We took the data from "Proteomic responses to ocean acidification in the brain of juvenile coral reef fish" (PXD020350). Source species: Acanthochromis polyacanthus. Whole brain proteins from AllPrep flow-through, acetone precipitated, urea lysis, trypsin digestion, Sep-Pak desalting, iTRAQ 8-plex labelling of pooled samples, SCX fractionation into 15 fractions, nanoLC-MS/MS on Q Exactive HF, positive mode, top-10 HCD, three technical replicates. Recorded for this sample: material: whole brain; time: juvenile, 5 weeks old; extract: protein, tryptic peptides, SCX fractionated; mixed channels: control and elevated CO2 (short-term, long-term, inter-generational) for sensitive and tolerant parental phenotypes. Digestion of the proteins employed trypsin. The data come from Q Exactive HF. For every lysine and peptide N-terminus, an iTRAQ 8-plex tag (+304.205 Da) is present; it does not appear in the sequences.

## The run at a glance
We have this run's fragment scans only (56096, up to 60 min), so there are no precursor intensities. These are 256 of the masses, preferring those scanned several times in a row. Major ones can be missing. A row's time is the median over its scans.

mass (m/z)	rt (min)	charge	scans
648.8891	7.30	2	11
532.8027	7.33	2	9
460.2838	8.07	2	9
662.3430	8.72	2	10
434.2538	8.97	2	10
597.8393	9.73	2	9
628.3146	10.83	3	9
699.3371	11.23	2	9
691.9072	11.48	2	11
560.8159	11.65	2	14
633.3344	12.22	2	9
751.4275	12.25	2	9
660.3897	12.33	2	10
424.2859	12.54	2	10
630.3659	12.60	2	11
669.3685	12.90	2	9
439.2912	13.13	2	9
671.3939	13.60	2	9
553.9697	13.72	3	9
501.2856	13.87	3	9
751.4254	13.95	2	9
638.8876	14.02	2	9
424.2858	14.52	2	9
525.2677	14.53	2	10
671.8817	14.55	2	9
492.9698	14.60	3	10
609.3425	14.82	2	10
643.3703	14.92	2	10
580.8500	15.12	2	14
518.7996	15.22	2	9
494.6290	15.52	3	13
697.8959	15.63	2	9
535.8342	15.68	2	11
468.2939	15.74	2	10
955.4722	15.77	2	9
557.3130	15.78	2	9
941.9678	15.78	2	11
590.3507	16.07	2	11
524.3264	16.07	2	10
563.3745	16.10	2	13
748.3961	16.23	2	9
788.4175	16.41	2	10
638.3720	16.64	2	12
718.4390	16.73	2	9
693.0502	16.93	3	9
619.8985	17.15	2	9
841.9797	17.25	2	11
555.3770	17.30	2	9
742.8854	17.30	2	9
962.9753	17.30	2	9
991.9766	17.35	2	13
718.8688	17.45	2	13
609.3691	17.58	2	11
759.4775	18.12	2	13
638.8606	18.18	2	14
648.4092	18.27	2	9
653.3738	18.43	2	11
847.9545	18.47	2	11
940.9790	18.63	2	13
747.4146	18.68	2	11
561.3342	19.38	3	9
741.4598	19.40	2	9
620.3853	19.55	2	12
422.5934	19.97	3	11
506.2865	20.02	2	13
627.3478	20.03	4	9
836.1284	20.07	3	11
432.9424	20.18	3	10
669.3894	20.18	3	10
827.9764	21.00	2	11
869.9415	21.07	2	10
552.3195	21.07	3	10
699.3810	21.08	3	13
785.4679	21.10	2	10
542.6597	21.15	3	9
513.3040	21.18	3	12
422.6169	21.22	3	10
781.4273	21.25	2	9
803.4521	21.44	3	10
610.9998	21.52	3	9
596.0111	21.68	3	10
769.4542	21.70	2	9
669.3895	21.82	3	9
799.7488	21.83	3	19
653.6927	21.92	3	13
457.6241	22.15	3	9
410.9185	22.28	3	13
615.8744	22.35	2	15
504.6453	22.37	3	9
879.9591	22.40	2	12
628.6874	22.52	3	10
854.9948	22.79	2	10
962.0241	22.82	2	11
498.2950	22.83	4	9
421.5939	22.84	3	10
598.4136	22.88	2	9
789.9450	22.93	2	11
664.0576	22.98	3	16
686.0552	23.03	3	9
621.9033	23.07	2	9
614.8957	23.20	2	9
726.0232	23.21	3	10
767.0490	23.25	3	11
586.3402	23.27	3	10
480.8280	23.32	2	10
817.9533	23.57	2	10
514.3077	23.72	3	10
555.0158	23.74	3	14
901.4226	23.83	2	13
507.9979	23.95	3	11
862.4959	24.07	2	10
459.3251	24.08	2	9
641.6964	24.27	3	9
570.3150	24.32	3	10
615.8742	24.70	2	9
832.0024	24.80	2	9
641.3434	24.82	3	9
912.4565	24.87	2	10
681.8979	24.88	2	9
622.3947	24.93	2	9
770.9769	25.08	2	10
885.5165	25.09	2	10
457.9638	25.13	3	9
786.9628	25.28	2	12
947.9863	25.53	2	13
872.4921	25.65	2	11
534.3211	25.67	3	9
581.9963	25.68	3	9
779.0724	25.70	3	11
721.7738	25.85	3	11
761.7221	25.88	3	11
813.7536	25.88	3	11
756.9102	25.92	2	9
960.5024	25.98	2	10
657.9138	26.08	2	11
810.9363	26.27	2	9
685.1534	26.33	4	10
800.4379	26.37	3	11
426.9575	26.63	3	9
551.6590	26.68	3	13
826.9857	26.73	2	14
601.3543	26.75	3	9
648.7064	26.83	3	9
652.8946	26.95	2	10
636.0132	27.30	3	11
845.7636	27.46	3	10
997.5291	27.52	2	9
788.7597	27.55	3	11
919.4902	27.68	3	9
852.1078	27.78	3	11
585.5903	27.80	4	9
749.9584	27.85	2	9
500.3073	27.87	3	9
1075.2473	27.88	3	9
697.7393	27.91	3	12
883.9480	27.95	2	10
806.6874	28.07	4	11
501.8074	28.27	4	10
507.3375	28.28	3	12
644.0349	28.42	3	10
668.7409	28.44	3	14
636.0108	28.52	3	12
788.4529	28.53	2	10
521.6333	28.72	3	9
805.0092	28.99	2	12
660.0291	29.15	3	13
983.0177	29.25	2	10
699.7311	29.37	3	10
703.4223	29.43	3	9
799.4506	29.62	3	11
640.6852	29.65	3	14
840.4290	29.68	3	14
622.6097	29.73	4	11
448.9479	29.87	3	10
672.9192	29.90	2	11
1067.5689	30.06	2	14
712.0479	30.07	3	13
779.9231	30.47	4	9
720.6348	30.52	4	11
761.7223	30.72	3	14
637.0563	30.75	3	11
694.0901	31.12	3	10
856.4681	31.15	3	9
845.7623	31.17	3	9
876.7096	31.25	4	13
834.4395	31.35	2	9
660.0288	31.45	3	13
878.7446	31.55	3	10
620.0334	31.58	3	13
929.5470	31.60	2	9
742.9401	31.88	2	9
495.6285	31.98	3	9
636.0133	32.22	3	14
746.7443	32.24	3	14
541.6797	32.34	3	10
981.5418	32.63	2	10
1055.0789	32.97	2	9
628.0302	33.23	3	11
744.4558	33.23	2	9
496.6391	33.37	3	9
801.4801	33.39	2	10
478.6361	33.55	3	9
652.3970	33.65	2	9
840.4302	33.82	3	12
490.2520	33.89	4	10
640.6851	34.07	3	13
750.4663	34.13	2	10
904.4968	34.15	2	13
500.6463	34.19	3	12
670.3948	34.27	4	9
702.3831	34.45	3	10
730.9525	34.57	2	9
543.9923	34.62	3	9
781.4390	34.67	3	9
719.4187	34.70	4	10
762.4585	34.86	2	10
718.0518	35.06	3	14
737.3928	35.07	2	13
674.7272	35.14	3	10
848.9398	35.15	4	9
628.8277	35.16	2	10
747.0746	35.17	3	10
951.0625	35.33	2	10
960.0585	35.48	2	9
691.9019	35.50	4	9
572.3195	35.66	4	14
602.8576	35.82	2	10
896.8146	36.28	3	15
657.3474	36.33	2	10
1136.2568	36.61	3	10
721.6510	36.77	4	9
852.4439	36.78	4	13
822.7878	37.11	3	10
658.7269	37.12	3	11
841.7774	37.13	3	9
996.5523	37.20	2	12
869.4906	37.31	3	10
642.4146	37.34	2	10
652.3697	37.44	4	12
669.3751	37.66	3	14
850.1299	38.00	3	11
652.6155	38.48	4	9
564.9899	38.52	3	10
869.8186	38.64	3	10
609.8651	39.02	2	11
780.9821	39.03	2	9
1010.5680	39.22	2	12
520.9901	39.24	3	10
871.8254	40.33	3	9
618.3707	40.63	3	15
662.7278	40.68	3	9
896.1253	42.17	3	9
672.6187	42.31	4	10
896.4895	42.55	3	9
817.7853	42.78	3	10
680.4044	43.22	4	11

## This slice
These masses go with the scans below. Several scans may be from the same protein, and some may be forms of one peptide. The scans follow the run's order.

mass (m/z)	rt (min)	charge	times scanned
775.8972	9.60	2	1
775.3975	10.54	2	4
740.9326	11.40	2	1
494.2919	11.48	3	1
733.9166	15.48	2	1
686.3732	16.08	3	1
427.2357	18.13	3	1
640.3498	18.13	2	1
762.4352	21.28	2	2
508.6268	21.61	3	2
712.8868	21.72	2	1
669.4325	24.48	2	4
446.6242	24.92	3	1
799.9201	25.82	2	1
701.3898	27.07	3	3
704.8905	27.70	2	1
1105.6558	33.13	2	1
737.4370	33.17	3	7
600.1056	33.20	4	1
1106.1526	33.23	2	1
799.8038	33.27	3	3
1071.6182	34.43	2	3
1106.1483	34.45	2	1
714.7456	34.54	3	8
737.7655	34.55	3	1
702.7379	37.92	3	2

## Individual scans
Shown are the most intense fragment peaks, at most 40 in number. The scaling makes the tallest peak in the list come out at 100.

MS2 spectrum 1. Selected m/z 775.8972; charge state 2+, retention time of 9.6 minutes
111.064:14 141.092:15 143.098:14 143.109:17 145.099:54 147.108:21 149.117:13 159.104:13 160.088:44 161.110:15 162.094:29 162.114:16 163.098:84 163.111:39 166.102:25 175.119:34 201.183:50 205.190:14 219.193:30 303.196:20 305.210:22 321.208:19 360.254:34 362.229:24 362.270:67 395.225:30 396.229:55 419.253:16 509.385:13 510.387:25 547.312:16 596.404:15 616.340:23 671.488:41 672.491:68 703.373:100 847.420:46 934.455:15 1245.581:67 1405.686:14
Explained peaks: 175.12 [y1 +R], 616.34 [y6], 703.37 [y7 +S], 362.23 [b1 +G], 419.25 [b2 +G], 547.31 [b3 +Q], 847.42 [b6 +QGD], 934.46 [b7 +S], 305.21 [cleaved tag]
Peptide: GGQQGDSPGSLSR at M+1 [confident, 99%]
Protein: WD repeat domain 47a (A0A3Q1GVJ3)

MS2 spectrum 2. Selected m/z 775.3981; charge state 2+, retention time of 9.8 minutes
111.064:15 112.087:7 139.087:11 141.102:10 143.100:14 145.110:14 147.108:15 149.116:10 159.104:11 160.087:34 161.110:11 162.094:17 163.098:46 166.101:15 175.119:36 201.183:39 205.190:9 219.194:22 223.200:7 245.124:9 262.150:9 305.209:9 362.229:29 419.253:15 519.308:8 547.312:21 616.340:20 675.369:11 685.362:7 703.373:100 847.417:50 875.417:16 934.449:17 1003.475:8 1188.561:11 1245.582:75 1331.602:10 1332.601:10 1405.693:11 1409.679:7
Explained peaks: 175.12 [y1 +R], 262.15 [y2 +S], 616.34 [y6], 703.37 [y7 +S], 875.42 [y9 +GD], 1003.48 [y10 +Q], 1188.56 [y12 +GQ], 362.23 [b1 +G], 419.25 [b2 +G], 547.31 [b3 +Q], 675.37 [b4 +Q], 847.42 [b6 +GD], 934.45 [b7 +S], 245.12 [y2-NH3], 685.36 [y7-H2O], 112.09 [imm R-NH3], 305.21 [cleaved tag]
Peptide: GGQQGDSPGSLSR [confident, 99%]
Protein: WD repeat domain 47a (A0A3Q1GVJ3)

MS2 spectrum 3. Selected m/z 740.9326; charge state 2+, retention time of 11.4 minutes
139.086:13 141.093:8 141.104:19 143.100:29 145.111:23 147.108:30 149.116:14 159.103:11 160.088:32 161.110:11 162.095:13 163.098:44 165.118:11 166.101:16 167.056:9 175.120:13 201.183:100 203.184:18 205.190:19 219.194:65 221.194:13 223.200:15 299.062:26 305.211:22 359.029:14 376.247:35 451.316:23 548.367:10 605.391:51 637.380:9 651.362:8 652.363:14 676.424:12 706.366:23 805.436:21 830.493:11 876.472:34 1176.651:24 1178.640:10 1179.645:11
Explained peaks: 451.32 [y1 +K], 605.39 [y3 +PG], 676.42 [y4 +A], 376.25 [b1 +A], 706.37 [b5], 805.44 [b6 +V], 876.47 [b7 +A], 305.21 [cleaved tag]
Peptide: ASGGEVAPGK [confident, 99%]
Protein: WD repeat domain 47a (A0A3Q1GVJ3)

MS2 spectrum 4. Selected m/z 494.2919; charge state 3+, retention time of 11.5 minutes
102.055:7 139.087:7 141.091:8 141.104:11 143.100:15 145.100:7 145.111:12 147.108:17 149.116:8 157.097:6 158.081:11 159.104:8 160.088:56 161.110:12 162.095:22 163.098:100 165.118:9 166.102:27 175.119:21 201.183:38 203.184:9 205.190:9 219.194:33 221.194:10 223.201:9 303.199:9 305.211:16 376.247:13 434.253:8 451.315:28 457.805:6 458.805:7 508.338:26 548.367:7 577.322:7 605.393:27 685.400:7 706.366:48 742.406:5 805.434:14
The same neutral mass as scan 3, at another charge and at about the same time. Recurring here: scan 3's b1, b5, b6, y1 and y3.
Explained peaks: 451.32 [y1 +K], 508.34 [y2 +G], 605.39 [y3 +P], 303.20 [y3++], 376.25 [b1 +A], 577.32 [b4 +SGG], 706.37 [b5 +E], 805.43 [b6 +V], 102.06 [imm E], 305.21 [cleaved tag]
Peptide: ASGGEVAPGK [confident, 99%]
Protein: WD repeat domain 47a (A0A3Q1GVJ3)

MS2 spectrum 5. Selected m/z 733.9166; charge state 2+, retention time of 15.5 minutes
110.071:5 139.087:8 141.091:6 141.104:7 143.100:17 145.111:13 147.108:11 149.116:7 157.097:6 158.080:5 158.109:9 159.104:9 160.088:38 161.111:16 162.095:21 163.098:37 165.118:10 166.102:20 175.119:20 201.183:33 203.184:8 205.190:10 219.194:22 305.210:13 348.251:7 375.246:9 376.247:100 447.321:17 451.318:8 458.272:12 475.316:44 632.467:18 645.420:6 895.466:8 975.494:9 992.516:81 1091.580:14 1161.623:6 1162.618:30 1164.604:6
Explained peaks: 175.12 [y1 +R], 458.27 [y4 +SPV], 895.47 [y8], 992.52 [y9 +P], 1091.58 [y10 +V], 376.25 [b1 +A], 475.32 [b2 +V], 975.49 [y9-NH3], 348.25 [a1], 447.32 [a2], 305.21 [cleaved tag]
Peptide: AVPPPNESPVR [confident, 99%]
Protein: WD repeat domain 47a (A0A3Q1GVJ3)

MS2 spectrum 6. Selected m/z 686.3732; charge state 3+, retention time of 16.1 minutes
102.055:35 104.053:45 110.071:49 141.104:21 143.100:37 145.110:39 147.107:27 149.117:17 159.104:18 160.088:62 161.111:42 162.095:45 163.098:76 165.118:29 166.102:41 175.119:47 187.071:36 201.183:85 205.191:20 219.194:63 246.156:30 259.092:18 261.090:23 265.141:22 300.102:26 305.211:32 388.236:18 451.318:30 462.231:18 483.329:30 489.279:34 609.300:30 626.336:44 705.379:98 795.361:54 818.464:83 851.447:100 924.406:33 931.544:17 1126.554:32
Explained peaks: 175.12 [y1 +R], 388.24 [y4 +VGG], 489.28 [y5 +T], 626.34 [y6 +H], 851.45 [y8 +PQ], 1126.55 [y11 +SST], 705.38 [b5], 818.46 [b6 +L], 931.54 [b7 +L], 609.30 [y6-NH3], 110.07 [imm H], 305.21 [cleaved tag]
Peptide: TQGGGLLSSTPQHTVGGR [probable, 90%]
Protein: WD repeat domain 47a (A0A3Q1GVJ3)

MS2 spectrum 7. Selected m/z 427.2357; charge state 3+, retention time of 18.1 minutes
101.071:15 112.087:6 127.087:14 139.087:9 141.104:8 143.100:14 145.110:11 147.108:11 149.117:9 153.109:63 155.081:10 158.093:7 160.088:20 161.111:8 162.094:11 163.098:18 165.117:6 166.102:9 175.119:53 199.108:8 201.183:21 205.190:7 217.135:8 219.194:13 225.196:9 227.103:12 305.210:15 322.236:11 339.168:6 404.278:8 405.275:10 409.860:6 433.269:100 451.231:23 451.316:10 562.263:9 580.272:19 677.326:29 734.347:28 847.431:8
Explained peaks: 175.12 [y1 +R], 451.23 [y3 +FE], 580.27 [y4 +E], 677.33 [y5 +P], 339.17 [y5++], 734.35 [y6 +G], 847.43 [y7 +I], 433.27 [b1 +Q], 158.09 [y1-NH3], 562.26 [y4-H2O], 405.28 [a1], 127.09 [internal-GP-CO], 155.08 [internal-GP], 199.11 [internal-PE-CO], 227.10 [internal-PE], 101.07 [imm Q], 112.09 [imm R-NH3]
Peptide: QIGPEFER [confident, 99%]
Protein: Thioredoxin (A0A3Q1GDG8)

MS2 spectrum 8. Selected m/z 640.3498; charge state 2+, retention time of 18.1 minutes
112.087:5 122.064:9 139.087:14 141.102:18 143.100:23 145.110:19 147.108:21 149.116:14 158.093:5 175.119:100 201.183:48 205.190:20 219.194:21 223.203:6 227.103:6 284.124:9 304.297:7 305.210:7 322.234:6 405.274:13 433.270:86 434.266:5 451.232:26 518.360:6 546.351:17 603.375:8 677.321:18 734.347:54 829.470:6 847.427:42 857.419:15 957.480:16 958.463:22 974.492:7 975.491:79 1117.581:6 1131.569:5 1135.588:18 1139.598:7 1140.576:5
The same neutral mass as scan 7, at another charge and at about the same time. Shared peaks include that scan's b1, y1, y3, y5, y6 and y7.
Explained peaks: 175.12 [y1 +R], 451.23 [y3 +FE], 677.32 [y5 +PE], 734.35 [y6 +G], 847.43 [y7 +I], 433.27 [b1 +Q], 546.35 [b2 +I], 603.38 [b3 +G], 829.47 [b5 +PE], 158.09 [y1-NH3], 405.27 [a1], 518.36 [a2], 227.10 [internal-PE], 284.12 [internal-GPE], 112.09 [imm R-NH3], 305.21 [cleaved tag]
Peptide: QIGPEFER [confident, 98%]
Protein: Thioredoxin (A0A3Q1GDG8)

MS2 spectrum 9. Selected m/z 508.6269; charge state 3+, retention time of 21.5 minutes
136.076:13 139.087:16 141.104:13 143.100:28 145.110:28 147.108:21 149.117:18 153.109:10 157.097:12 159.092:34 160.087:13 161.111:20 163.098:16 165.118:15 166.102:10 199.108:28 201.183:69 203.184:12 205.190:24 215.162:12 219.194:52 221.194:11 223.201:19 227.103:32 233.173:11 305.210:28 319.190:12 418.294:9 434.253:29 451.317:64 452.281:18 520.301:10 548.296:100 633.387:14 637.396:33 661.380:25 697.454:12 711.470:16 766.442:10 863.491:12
Explained peaks: 451.32 [y1 +K], 637.40 [y2 +W], 766.44 [y3 +E], 863.49 [y4 +P], 434.25 [b1 +E], 548.30 [b2 +N], 661.38 [b3 +I], 520.30 [a2], 633.39 [a3], 159.09 [imm W], 305.21 [cleaved tag]
Peptide: ENIPEWK [confident, 99%]
Protein: Ribose-phosphate pyrophosphokinase 1 (A0A3Q1ER22)

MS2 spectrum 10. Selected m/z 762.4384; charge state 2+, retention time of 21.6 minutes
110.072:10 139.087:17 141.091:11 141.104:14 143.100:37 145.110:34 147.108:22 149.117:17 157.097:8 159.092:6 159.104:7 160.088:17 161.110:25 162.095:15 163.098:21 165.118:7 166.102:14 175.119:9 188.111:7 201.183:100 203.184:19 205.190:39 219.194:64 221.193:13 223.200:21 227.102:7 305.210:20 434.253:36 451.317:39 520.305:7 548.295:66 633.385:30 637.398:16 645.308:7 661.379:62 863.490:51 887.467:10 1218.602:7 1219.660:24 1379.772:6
The same neutral mass as scan 9, in a different charge state and at about the same time. Recurring here: that scan's b1, b2, b3, y1, y2 and y4.
Explained peaks: 451.32 [y1 +K], 637.40 [y2 +W], 863.49 [y4 +PE], 434.25 [b1 +E], 548.30 [b2 +N], 661.38 [b3 +I], 887.47 [b5 +PE], 520.31 [a2], 633.39 [a3], 159.09 [imm W], 305.21 [cleaved tag]
Peptide: ENIPEWK [confident, 99%]
Protein: Ribose-phosphate pyrophosphokinase 1 (A0A3Q1ER22)

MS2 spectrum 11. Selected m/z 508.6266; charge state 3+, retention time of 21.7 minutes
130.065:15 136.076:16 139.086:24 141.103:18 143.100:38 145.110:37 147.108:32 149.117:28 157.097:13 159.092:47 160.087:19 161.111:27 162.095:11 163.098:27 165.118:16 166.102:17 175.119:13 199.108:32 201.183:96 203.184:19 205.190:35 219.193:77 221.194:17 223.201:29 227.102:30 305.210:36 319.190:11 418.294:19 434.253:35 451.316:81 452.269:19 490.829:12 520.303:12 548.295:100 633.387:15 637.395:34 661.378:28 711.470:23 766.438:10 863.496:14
Same precursor as scan 9 and at about the same time. Recurring here: scan 9's b1, b2, b3, y1, y2, y3 and y4.
Explained peaks: 451.32 [y1 +K], 637.40 [y2 +W], 766.44 [y3 +E], 863.50 [y4 +P], 434.25 [b1 +E], 548.30 [b2 +N], 661.38 [b3 +I], 520.30 [a2], 633.39 [a3], 159.09 [imm W], 305.21 [cleaved tag]
Peptide: ENIPEWK [confident, 99%]
Protein: Ribose-phosphate pyrophosphokinase 1 (A0A3Q1ER22)

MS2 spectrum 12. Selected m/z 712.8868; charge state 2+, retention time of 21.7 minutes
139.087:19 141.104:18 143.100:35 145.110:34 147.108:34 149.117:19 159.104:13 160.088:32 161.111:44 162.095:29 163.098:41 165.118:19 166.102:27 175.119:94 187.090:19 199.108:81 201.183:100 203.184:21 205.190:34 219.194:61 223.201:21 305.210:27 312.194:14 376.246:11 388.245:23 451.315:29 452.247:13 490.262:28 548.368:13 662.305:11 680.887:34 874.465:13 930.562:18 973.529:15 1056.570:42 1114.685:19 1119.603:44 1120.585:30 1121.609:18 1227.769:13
Explained peaks: 175.12 [y1 +R], 490.26 [y4 +VTD], 662.31 [y6 +GD], 874.47 [y8 +LV], 973.53 [y9 +V], 452.25 [b1 +M[+15.9949]], 680.89 [parent-CH4SO++], 305.21 [cleaved tag]
Peptide: M[+15.9949]VLVGDVTDR [probable, 90%]
Protein: Ribose-phosphate pyrophosphokinase 1 (A0A3Q1ER22)

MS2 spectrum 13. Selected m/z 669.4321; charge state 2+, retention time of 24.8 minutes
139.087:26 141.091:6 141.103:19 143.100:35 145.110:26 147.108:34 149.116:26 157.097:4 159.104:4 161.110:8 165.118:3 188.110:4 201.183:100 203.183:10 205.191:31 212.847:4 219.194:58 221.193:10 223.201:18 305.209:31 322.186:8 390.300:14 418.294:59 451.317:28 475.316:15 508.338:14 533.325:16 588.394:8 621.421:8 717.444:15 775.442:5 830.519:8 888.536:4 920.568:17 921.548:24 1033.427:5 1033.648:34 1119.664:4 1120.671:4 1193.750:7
Explained peaks: 451.32 [y1 +K], 508.34 [y2 +G], 621.42 [y3 +L], 920.57 [y6 +GLE], 418.29 [b1 +L], 475.32 [b2 +G], 588.39 [b3 +L], 717.44 [b4 +E], 830.52 [b5 +L], 390.30 [a1], 305.21 [cleaved tag]
Peptide: LGLELGK [confident, 99%]
Protein: Ribose-phosphate pyrophosphokinase 1 (A0A3Q1ER22)

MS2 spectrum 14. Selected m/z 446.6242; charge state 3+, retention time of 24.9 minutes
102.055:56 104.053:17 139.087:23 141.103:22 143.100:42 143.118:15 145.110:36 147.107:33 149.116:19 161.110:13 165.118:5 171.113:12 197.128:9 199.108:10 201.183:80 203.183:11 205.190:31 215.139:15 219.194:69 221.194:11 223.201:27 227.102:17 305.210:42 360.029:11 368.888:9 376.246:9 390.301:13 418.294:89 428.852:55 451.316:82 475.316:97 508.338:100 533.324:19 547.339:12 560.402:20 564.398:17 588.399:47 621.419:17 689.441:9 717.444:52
The same neutral mass as scan 13, at another charge and at about the same time. Recurring here: that scan's b1, b2, b3, b4, y1, y2 and y3.
Explained peaks: 451.32 [y1 +K], 508.34 [y2 +G], 621.42 [y3 +L], 418.29 [b1 +L], 475.32 [b2 +G], 588.40 [b3 +L], 717.44 [b4 +E], 390.30 [a1], 560.40 [a3], 143.12 [internal-GL-CO], 171.11 [internal-GL], 102.06 [imm E], 305.21 [cleaved tag]
Peptide: LGLELGK [confident, 98%]
Protein: Ribose-phosphate pyrophosphokinase 1 (A0A3Q1ER22)

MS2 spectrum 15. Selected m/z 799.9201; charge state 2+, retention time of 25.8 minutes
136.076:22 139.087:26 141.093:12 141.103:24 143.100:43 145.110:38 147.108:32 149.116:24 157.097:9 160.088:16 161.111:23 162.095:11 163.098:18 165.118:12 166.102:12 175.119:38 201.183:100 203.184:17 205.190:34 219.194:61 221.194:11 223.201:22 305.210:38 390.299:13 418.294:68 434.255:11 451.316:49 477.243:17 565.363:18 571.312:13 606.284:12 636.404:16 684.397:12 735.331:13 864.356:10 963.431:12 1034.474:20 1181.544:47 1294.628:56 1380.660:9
Explained peaks: 175.12 [y1 +R], 477.24 [y4 +SNT], 606.28 [y5 +E], 735.33 [y6 +E], 864.36 [y7 +E], 963.43 [y8 +V], 1034.47 [y9 +A], 1181.54 [y10 +F], 418.29 [b1 +L], 565.36 [b2 +F], 636.40 [b3 +A], 390.30 [a1], 305.21 [cleaved tag]
Peptide: LFAVEEESNTR [confident, 99%]
Protein: Serine/threonine-protein kinase TBK1 (A0A3Q1FXK5)

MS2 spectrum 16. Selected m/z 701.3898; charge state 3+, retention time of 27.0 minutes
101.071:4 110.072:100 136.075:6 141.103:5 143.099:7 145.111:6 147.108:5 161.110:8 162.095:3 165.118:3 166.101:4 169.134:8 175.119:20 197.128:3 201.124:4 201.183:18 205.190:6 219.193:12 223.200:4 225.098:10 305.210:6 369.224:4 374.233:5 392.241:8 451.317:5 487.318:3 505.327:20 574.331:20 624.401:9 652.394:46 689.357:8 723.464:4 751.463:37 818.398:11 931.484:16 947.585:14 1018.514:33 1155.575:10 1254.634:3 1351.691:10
Explained peaks: 175.12 [y1 +R], 574.33 [y5], 689.36 [y6 +D], 818.40 [y7 +E], 931.48 [y8 +L], 1018.51 [y9 +S], 1155.58 [y10 +H], 1254.63 [y11 +V], 1351.69 [y12 +P], 392.24 [b1 +S], 505.33 [b2 +L], 652.39 [b3 +F], 751.46 [b4 +V], 947.59 [b6 +PV], 487.32 [b2-H2O], 624.40 [a3], 723.46 [a4], 169.13 [internal-VP-CO], 197.13 [internal-VP], 201.12 [internal-SL], 225.10 [internal-HS], 101.07 [imm Q], 110.07 [imm H], 305.21 [cleaved tag]
Peptide: SLFVPVHSLEDTQAVR [confident, 99%]
Protein: WD repeat domain 47a (A0A3Q1GVJ3)

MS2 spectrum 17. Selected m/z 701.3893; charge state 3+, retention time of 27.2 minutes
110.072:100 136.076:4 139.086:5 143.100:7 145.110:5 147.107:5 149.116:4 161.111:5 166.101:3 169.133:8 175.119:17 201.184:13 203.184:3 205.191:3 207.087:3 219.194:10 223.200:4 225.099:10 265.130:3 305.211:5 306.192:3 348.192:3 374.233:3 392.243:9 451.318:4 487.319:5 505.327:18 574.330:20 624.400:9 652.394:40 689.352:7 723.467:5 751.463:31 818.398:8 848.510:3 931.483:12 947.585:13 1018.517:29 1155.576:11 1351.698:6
The same precursor as scan 16 and at about the same time. The peaks in common include that scan's y1, y5, y6, y7, y8, y9, y10 and y12.
Explained peaks: 175.12 [y1 +R], 574.33 [y5], 689.35 [y6 +D], 818.40 [y7 +E], 931.48 [y8 +L], 1018.52 [y9 +S], 1155.58 [y10 +H], 1351.70 [y12 +PV], 392.24 [b1 +S], 505.33 [b2 +L], 652.39 [b3 +F], 751.46 [b4 +V], 848.51 [b5 +P], 947.59 [b6 +V], 487.32 [b2-H2O], 624.40 [a3], 723.47 [a4], 207.09 [internal-HS-H2O], 225.10 [internal-HS], 110.07 [imm H], 305.21 [cleaved tag]
Peptide: SLFVPVHSLEDTQAVR [confident, 99%]
Protein: WD repeat domain 47a (A0A3Q1GVJ3)

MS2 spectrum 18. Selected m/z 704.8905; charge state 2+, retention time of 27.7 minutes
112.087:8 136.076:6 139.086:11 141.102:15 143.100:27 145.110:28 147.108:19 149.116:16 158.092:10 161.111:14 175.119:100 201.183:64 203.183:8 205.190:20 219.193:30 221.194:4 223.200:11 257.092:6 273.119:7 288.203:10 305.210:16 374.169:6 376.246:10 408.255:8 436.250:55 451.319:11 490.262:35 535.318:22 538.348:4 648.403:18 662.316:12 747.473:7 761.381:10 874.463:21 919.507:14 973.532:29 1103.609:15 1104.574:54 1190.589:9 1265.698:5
Against scan 12, the neutral mass is about 15.99 Da lighter. Recurring here: that scan's y1, y4, y6, y8 and y9. Shifted by that mass: that scan's b1 to 436.25.
Explained peaks: 175.12 [y1 +R], 490.26 [y4 +VTD], 662.32 [y6 +GD], 761.38 [y7 +V], 874.46 [y8 +L], 973.53 [y9 +V], 436.25 [b1 +M], 535.32 [b2 +V], 648.40 [b3 +L], 747.47 [b4 +V], 919.51 [b6 +GD], 158.09 [y1-NH3], 273.12 [y2-NH3], 374.17 [y3-NH3], 408.26 [a1], 112.09 [imm R-NH3], 305.21 [cleaved tag]
Peptide: MVLVGDVTDR [confident, 99%]
Protein: Ribose-phosphate pyrophosphokinase 1 (A0A3Q1ER22)

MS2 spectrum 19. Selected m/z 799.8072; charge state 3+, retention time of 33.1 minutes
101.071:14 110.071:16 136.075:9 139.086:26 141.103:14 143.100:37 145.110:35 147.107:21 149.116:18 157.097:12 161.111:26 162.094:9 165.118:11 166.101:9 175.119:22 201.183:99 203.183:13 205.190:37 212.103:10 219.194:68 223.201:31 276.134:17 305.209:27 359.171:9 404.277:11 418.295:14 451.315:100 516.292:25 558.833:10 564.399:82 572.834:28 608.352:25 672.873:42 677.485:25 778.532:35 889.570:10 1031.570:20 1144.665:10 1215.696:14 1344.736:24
Explained peaks: 451.32 [y1 +K], 564.40 [y2 +L], 677.49 [y3 +I], 778.53 [y4 +T], 404.28 [b1 +V], 1031.57 [b6], 516.29 [b6++], 1144.67 [b7 +L], 572.83 [b7++], 1215.70 [b8 +A], 608.35 [b8++], 1344.74 [b9 +E], 672.87 [b9++], 889.57 [y5-NH3], 276.13 [internal-FQ], 101.07 [imm Q], 305.21 [cleaved tag]
Peptide: VREVENLAEFQTILK [probable, 90%]
Protein: Thioredoxin (A0A3Q1GDG8)

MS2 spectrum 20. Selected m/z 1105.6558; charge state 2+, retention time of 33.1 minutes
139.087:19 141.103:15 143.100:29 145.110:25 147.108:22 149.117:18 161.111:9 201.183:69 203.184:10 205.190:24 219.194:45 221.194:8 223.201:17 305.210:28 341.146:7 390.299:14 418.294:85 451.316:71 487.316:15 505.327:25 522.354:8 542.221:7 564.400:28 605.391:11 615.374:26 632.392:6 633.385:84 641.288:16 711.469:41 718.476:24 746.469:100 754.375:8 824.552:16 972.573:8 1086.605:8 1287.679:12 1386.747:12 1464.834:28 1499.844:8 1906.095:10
Explained peaks: 451.32 [y1 +K], 564.40 [y2 +L], 711.47 [y3 +F], 824.55 [y4 +I], 1464.83 [y10], 418.29 [b1 +L], 505.33 [b2 +S], 633.39 [b3 +Q], 746.47 [b4 +L], 1086.61 [b7 +PEN], 1287.68 [b9 +SN], 1386.75 [b10 +V], 1499.84 [b11 +I], 487.32 [b2-H2O], 615.37 [b3-H2O], 390.30 [a1], 605.39 [a3], 718.48 [a4], 341.15 [internal-PEN], 542.22 [internal-PENSN], 641.29 [internal-PENSNV], 305.21 [cleaved tag]
Peptide: LSQLPENSNVIFLK [confident, 99%]
Protein: Thioredoxin (A0A3Q1GDG8)

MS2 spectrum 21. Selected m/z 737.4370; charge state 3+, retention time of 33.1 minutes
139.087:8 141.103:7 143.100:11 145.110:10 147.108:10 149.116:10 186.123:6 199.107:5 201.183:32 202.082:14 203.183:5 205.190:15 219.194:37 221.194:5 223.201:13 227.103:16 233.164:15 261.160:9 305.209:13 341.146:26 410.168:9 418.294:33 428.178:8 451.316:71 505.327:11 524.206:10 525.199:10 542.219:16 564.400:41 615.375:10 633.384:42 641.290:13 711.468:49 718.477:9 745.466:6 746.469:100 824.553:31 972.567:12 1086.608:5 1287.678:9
Same neutral mass as scan 20, at another charge and at about the same time. The peaks in common include scan 20's b3, b4, b7, b9, y1, y2, y3 and y4.
Explained peaks: 451.32 [y1 +K], 564.40 [y2 +L], 711.47 [y3 +F], 824.55 [y4 +I], 418.29 [b1 +L], 505.33 [b2 +S], 633.38 [b3 +Q], 746.47 [b4 +L], 972.57 [b6 +PE], 1086.61 [b7 +N], 1287.68 [b9 +SN], 615.38 [b3-H2O], 718.48 [a4], 199.11 [internal-PE-CO], 202.08 [internal-NS], 227.10 [internal-PE], 233.16 [internal-IF-CO], 261.16 [internal-IF], 341.15 [internal-PEN], 428.18 [internal-PENS], 542.22 [internal-PENSN], 641.29 [internal-PENSNV], 305.21 [cleaved tag]
Peptide: LSQLPENSNVIFLK [confident, 99%]
Protein: Thioredoxin (A0A3Q1GDG8)

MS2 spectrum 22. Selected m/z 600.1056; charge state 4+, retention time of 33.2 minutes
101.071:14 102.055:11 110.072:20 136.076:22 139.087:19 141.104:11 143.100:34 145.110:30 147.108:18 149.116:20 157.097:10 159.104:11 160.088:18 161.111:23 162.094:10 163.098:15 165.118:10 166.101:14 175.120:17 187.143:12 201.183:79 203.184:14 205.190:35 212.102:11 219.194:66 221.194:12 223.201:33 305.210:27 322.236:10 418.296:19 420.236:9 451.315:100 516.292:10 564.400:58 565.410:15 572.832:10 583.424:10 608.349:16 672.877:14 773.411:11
Same neutral mass as scan 19, in a different charge state and at about the same time. Recurring here: scan 19's b6++, b7++, b8++, b9++, y1 and y2.
Explained peaks: 451.32 [y1 +K], 564.40 [y2 +L], 516.29 [b6++], 572.83 [b7++ +L], 608.35 [b8++ +A], 672.88 [b9++ +E], 101.07 [imm Q], 102.06 [imm E], 305.21 [cleaved tag]
Peptide: VREVENLAEFQTILK [probable, 90%]
Protein: Thioredoxin (A0A3Q1GDG8)

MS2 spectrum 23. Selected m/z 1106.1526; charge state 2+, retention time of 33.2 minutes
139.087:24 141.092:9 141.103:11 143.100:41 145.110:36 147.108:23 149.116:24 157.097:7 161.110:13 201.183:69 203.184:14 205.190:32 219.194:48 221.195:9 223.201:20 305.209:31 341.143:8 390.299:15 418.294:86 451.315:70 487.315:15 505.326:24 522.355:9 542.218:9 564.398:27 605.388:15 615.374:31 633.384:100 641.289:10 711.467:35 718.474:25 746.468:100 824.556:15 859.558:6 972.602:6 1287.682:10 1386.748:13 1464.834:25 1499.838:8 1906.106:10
Explained peaks: 451.32 [y1 +K], 564.40 [y2 +L], 711.47 [y3 +F], 824.56 [y4 +I], 1464.83 [y10], 418.29 [b1 +L], 505.33 [b2 +S], 633.38 [b3 +Q], 746.47 [b4 +L], 1287.68 [b9], 1386.75 [b10 +V], 1499.84 [b11 +I], 487.32 [b2-H2O], 615.37 [b3-H2O], 390.30 [a1], 605.39 [a3], 718.47 [a4], 341.14 [internal-PEN], 542.22 [internal-PENSN], 641.29 [internal-PENSNV], 305.21 [cleaved tag]
Peptide: LSQLPENSNVIFLK at M+1 [confident, 99%]
Protein: Thioredoxin (A0A3Q1GDG8)

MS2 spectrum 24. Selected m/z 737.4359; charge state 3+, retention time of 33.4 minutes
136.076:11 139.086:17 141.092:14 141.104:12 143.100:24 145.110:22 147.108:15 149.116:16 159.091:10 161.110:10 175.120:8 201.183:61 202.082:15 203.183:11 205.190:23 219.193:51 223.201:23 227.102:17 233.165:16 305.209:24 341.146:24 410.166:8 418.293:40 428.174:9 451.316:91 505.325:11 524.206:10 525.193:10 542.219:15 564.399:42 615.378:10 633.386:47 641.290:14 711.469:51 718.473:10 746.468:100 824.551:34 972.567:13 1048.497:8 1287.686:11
The same precursor as scan 21 and at about the same time. Shared peaks include scan 21's b3, b4, b6, b9, y1, y2, y3 and y4.
Explained peaks: 451.32 [y1 +K], 564.40 [y2 +L], 711.47 [y3 +F], 824.55 [y4 +I], 418.29 [b1 +L], 505.33 [b2 +S], 633.39 [b3 +Q], 746.47 [b4 +L], 972.57 [b6 +PE], 1287.69 [b9 +NSN], 615.38 [b3-H2O], 718.47 [a4], 202.08 [internal-NS], 227.10 [internal-PE], 341.15 [internal-PEN], 428.17 [internal-PENS], 542.22 [internal-PENSN], 641.29 [internal-PENSNV], 305.21 [cleaved tag]
Peptide: LSQLPENSNVIFLK [confident, 99%]
Protein: Thioredoxin (A0A3Q1GDG8)

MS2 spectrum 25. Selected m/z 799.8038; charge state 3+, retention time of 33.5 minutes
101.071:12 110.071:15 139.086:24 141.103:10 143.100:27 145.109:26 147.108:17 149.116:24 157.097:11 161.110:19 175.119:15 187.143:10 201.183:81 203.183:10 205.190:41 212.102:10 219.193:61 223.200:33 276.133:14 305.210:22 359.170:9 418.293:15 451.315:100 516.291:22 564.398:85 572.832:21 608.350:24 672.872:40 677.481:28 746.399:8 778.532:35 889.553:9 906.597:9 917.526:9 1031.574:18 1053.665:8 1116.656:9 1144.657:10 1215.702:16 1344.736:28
The same neutral mass as scan 22, in a different charge state and at about the same time. Shared peaks include that scan's b6++, b7++, b8++, b9++, y1 and y2.
Explained peaks: 451.32 [y1 +K], 564.40 [y2 +L], 677.48 [y3 +I], 778.53 [y4 +T], 906.60 [y5 +Q], 1053.67 [y6 +F], 917.53 [b5], 1031.57 [b6 +N], 516.29 [b6++], 1144.66 [b7 +L], 572.83 [b7++], 1215.70 [b8 +A], 608.35 [b8++], 1344.74 [b9 +E], 672.87 [b9++], 746.40 [b10++ +F], 889.55 [y5-NH3], 1116.66 [a7], 276.13 [internal-FQ], 101.07 [imm Q], 305.21 [cleaved tag]
Peptide: VREVENLAEFQTILK [confident, 99%]
Protein: Thioredoxin (A0A3Q1GDG8)

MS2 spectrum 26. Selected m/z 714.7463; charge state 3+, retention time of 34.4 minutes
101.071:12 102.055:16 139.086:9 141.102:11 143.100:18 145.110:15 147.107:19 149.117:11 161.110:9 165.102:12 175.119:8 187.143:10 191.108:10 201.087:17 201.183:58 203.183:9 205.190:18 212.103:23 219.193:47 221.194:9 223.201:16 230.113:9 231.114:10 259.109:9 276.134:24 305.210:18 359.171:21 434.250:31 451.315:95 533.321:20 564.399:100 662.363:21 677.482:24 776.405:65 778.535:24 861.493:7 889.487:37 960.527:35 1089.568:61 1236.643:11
Against scan 25, the neutral mass is about 255.17 Da lighter. Recurring here: that scan's y1, y2, y3 and y4. Moved by the same mass: that scan's b5 to 662.36 (b3 here), b6 to 776.41 (b4 here), b7 to 889.49 (b5 here), b8 to 960.53 (b6 here), b9 to 1089.57 (b7 here).
Explained peaks: 451.32 [y1 +K], 564.40 [y2 +L], 677.48 [y3 +I], 778.54 [y4 +T], 434.25 [b1 +E], 533.32 [b2 +V], 662.36 [b3 +E], 776.41 [b4 +N], 889.49 [b5 +L], 960.53 [b6 +A], 1089.57 [b7 +E], 1236.64 [b8 +F], 861.49 [a5], 201.09 [internal-AE], 212.10 [internal-QT-H2O], 230.11 [internal-QT], 276.13 [internal-FQ], 101.07 [imm Q], 102.06 [imm E], 305.21 [cleaved tag]
Peptide: EVENLAEFQTILK [confident, 99%]
Protein: Thioredoxin (A0A3Q1GDG8)

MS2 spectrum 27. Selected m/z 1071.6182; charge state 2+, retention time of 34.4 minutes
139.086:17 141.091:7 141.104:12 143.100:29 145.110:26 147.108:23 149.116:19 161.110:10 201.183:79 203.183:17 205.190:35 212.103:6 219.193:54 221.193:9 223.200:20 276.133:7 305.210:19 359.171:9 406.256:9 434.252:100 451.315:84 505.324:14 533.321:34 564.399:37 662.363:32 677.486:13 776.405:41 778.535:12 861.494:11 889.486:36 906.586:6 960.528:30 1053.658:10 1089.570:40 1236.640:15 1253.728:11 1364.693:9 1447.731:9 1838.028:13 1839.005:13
Same neutral mass as scan 26, at another charge and at about the same time. The peaks in common include scan 26's b5, b6, b7, b8, y1, y2, y3 and y4.
Explained peaks: 451.32 [y1 +K], 564.40 [y2 +L], 677.49 [y3 +I], 778.54 [y4 +T], 906.59 [y5 +Q], 1053.66 [y6 +F], 1253.73 [y8 +AE], 434.25 [b1 +E], 533.32 [b2 +V], 662.36 [b3 +E], 776.41 [b4 +N], 889.49 [b5 +L], 960.53 [b6 +A], 1089.57 [b7 +E], 1236.64 [b8 +F], 1364.69 [b9 +Q], 1447.73 [b10-H2O], 406.26 [a1], 505.32 [a2], 861.49 [a5], 276.13 [internal-FQ], 305.21 [cleaved tag]
Peptide: EVENLAEFQTILK [confident, 99%]
Protein: Thioredoxin (A0A3Q1GDG8)

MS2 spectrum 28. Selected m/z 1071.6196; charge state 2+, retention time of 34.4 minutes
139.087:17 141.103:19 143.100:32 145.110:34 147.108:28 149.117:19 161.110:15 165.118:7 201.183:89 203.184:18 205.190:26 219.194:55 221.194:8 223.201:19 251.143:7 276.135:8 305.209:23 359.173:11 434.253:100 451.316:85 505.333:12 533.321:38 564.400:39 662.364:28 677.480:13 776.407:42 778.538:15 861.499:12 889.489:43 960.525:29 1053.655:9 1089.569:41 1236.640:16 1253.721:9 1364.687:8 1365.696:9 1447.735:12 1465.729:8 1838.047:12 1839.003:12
Same precursor as scan 27 and at about the same time. Shared peaks include scan 27's b8, b9, y1, y2, y3, y4, y6 and y8.
Explained peaks: 451.32 [y1 +K], 564.40 [y2 +L], 677.48 [y3 +I], 778.54 [y4 +T], 1053.66 [y6 +FQ], 1253.72 [y8 +AE], 434.25 [b1 +E], 533.32 [b2 +V], 662.36 [b3 +E], 776.41 [b4 +N], 889.49 [b5 +L], 960.53 [b6 +A], 1089.57 [b7 +E], 1236.64 [b8 +F], 1364.69 [b9 +Q], 1465.73 [b10 +T], 1447.74 [b10-H2O], 505.33 [a2], 861.50 [a5], 276.14 [internal-FQ], 305.21 [cleaved tag], 1365.70 [b9 M+1]
Peptide: EVENLAEFQTILK [confident, 99%]
Protein: Thioredoxin (A0A3Q1GDG8)

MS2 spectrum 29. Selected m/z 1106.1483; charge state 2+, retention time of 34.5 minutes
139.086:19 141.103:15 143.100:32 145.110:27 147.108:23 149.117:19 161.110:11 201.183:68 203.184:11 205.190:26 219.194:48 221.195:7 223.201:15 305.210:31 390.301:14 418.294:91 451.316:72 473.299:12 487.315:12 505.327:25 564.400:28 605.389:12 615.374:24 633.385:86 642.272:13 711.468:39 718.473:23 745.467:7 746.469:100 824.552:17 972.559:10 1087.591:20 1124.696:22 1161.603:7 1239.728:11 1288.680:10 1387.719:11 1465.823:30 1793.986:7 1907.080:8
Compared with scan 20, this peptide measures about 0.99 Da heavier. The peaks in common include scan 20's b1, b2, b3, b4, y1, y2, y3 and y4. Shifted by that mass: that scan's b7 to 1087.59, b10 to 1387.72, y10 to 1465.82.
Explained peaks: 451.32 [y1 +K], 564.40 [y2 +L], 711.47 [y3 +F], 824.55 [y4 +I], 1124.70 [y7 +SNV], 1239.73 [y8 +N[+0.9840]], 1465.82 [y10 +PE], 1793.99 [y13 +SQL], 418.29 [b1 +L], 505.33 [b2 +S], 633.39 [b3 +Q], 746.47 [b4 +L], 972.56 [b6 +PE], 1087.59 [b7 +N[+0.9840]], 1387.72 [b10 +SNV], 487.32 [b2-H2O], 615.37 [b3-H2O], 390.30 [a1], 605.39 [a3], 718.47 [a4], 642.27 [internal-PEN[+0.9840]SNV], 305.21 [cleaved tag]
Peptide: LSQLPEN[+0.9840]SNVIFLK [confident, 99%]
Protein: Thioredoxin (A0A3Q1GDG8)

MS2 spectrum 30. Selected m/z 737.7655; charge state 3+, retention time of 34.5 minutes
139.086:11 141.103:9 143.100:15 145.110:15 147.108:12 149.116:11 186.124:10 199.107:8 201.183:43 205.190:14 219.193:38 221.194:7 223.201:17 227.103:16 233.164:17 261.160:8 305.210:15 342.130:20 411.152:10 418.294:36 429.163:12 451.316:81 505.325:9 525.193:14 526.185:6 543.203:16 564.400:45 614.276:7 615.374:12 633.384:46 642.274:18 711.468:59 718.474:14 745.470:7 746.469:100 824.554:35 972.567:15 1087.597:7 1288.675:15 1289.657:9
The same neutral mass as scan 29, at another charge and at about the same time. Shared peaks include scan 29's b3, b4, b6, b7, y1, y2, y3 and y4.
Explained peaks: 451.32 [y1 +K], 564.40 [y2 +L], 711.47 [y3 +F], 824.55 [y4 +I], 418.29 [b1 +L], 505.33 [b2 +S], 633.38 [b3 +Q], 746.47 [b4 +L], 972.57 [b6 +PE], 1087.60 [b7 +N[+0.9840]], 1288.68 [b9 +SN], 615.37 [b3-H2O], 718.47 [a4], 199.11 [internal-PE-CO], 227.10 [internal-PE], 233.16 [internal-IF-CO], 261.16 [internal-IF], 342.13 [internal-PEN[+0.9840]], 429.16 [internal-PEN[+0.9840]S], 543.20 [internal-PEN[+0.9840]SN], 642.27 [internal-PEN[+0.9840]SNV], 305.21 [cleaved tag]
Peptide: LSQLPEN[+0.9840]SNVIFLK [likely, 75%]; or LSQLPENSN[+0.9840]VIFLK [unlikely, 20%]
Localization is not certain.
Protein: Thioredoxin (A0A3Q1GDG8)

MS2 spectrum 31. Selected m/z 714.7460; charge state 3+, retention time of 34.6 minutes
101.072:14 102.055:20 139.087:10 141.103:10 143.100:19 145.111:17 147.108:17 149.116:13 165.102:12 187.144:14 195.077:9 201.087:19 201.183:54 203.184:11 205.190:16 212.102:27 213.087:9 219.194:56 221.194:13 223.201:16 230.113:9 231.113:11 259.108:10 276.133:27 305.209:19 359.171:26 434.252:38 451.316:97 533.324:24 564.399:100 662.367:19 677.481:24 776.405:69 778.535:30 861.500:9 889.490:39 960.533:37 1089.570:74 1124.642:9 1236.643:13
The same precursor as scan 26 and at about the same time. Recurring here: that scan's b5, b6, b7, b8, y1, y2, y3 and y4.
Explained peaks: 451.32 [y1 +K], 564.40 [y2 +L], 677.48 [y3 +I], 778.54 [y4 +T], 434.25 [b1 +E], 533.32 [b2 +V], 662.37 [b3 +E], 776.41 [b4 +N], 889.49 [b5 +L], 960.53 [b6 +A], 1089.57 [b7 +E], 1236.64 [b8 +F], 861.50 [a5], 201.09 [internal-AE], 212.10 [internal-QT-H2O], 230.11 [internal-QT], 276.13 [internal-FQ], 101.07 [imm Q], 102.06 [imm E], 305.21 [cleaved tag]
Peptide: EVENLAEFQTILK [confident, 99%]
Protein: Thioredoxin (A0A3Q1GDG8)

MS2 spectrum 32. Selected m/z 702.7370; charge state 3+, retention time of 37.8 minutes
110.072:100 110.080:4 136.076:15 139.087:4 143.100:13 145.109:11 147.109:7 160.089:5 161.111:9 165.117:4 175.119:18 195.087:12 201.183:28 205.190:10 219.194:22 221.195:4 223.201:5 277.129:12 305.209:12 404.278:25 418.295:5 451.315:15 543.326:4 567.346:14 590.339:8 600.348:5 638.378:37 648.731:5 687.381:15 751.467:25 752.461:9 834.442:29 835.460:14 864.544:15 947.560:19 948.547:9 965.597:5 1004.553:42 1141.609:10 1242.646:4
Explained peaks: 175.12 [y1 +R], 543.33 [y5], 600.35 [y6 +G], 687.38 [y7 +S], 834.44 [y8 +F], 1004.55 [y10 +GI], 1141.61 [y11 +H], 1242.65 [y12 +T], 404.28 [b1 +V], 567.35 [b2 +Y], 638.38 [b3 +A], 751.47 [b4 +I], 864.54 [b5 +L], 965.60 [b6 +T], 195.09 [internal-HG], 110.07 [imm H], 136.08 [imm Y]
Peptide: VYAILTHGIFSGPAISR [confident, 99%]
Protein: Ribose-phosphate pyrophosphokinase 1 (A0A3Q1ER22)

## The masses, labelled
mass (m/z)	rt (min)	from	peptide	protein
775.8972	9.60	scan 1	GGQQGDSPGSLSR at M+1	WD repeat domain 47a (A0A3Q1GVJ3)
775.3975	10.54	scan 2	GGQQGDSPGSLSR	WD repeat domain 47a (A0A3Q1GVJ3)
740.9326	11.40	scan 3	ASGGEVAPGK	WD repeat domain 47a (A0A3Q1GVJ3)
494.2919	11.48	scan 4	ASGGEVAPGK	WD repeat domain 47a (A0A3Q1GVJ3)
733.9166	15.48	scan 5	AVPPPNESPVR	WD repeat domain 47a (A0A3Q1GVJ3)
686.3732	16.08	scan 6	TQGGGLLSSTPQHTVGGR	WD repeat domain 47a (A0A3Q1GVJ3)
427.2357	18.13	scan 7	QIGPEFER	Thioredoxin (A0A3Q1GDG8)
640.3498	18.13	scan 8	QIGPEFER	Thioredoxin (A0A3Q1GDG8)
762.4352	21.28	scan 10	ENIPEWK	Ribose-phosphate pyrophosphokinase 1 (A0A3Q1ER22)
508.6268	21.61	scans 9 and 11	ENIPEWK	Ribose-phosphate pyrophosphokinase 1 (A0A3Q1ER22)
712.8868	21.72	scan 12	M[+15.9949]VLVGDVTDR	Ribose-phosphate pyrophosphokinase 1 (A0A3Q1ER22)
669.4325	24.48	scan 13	LGLELGK	Ribose-phosphate pyrophosphokinase 1 (A0A3Q1ER22)
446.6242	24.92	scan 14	LGLELGK	Ribose-phosphate pyrophosphokinase 1 (A0A3Q1ER22)
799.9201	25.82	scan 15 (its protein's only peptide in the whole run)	LFAVEEESNTR	Serine/threonine-protein kinase TBK1 (A0A3Q1FXK5) (rests on one peptide)
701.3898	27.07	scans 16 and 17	SLFVPVHSLEDTQAVR	WD repeat domain 47a (A0A3Q1GVJ3)
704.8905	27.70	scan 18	MVLVGDVTDR	Ribose-phosphate pyrophosphokinase 1 (A0A3Q1ER22)
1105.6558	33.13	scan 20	LSQLPENSNVIFLK	Thioredoxin (A0A3Q1GDG8)
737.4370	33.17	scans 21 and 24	LSQLPENSNVIFLK	Thioredoxin (A0A3Q1GDG8)
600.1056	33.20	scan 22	VREVENLAEFQTILK	Thioredoxin (A0A3Q1GDG8)
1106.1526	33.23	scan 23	LSQLPENSNVIFLK at M+1	Thioredoxin (A0A3Q1GDG8)
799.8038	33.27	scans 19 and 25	VREVENLAEFQTILK	Thioredoxin (A0A3Q1GDG8)
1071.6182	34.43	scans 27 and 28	EVENLAEFQTILK	Thioredoxin (A0A3Q1GDG8)
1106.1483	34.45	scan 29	LSQLPEN[+0.9840]SNVIFLK	Thioredoxin (A0A3Q1GDG8)
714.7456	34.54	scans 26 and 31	EVENLAEFQTILK	Thioredoxin (A0A3Q1GDG8)
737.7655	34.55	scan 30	LSQLPEN[+0.9840]SNVIFLK (site uncertain)	Thioredoxin (A0A3Q1GDG8)
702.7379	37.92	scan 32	VYAILTHGIFSGPAISR	Ribose-phosphate pyrophosphokinase 1 (A0A3Q1ER22)

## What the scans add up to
- Scans 1, 2, 3, 4, 5, 6, 16 and 17: 5 peptides of WD repeat domain 47a (A0A3Q1GVJ3). These scans cover residues 331-340, 534-562, 571-583 and 592-607 of its 916 residues.
- Scans 7, 8, 19, 20, 21, 22, 23, 24, 25, 26, 27, 28, 29, 30 and 31: 4 peptides of Thioredoxin (A0A3Q1GDG8). These scans cover residues 2-16 and 37-58 of its 103 residues.
- Scans 9, 10, 11, 12, 13, 14, 18 and 32: 4 peptides of Ribose-phosphate pyrophosphokinase 1 (A0A3Q1ER22). These scans cover residues 23-29, 159-165, 207-216 and 246-262 of its 320 residues.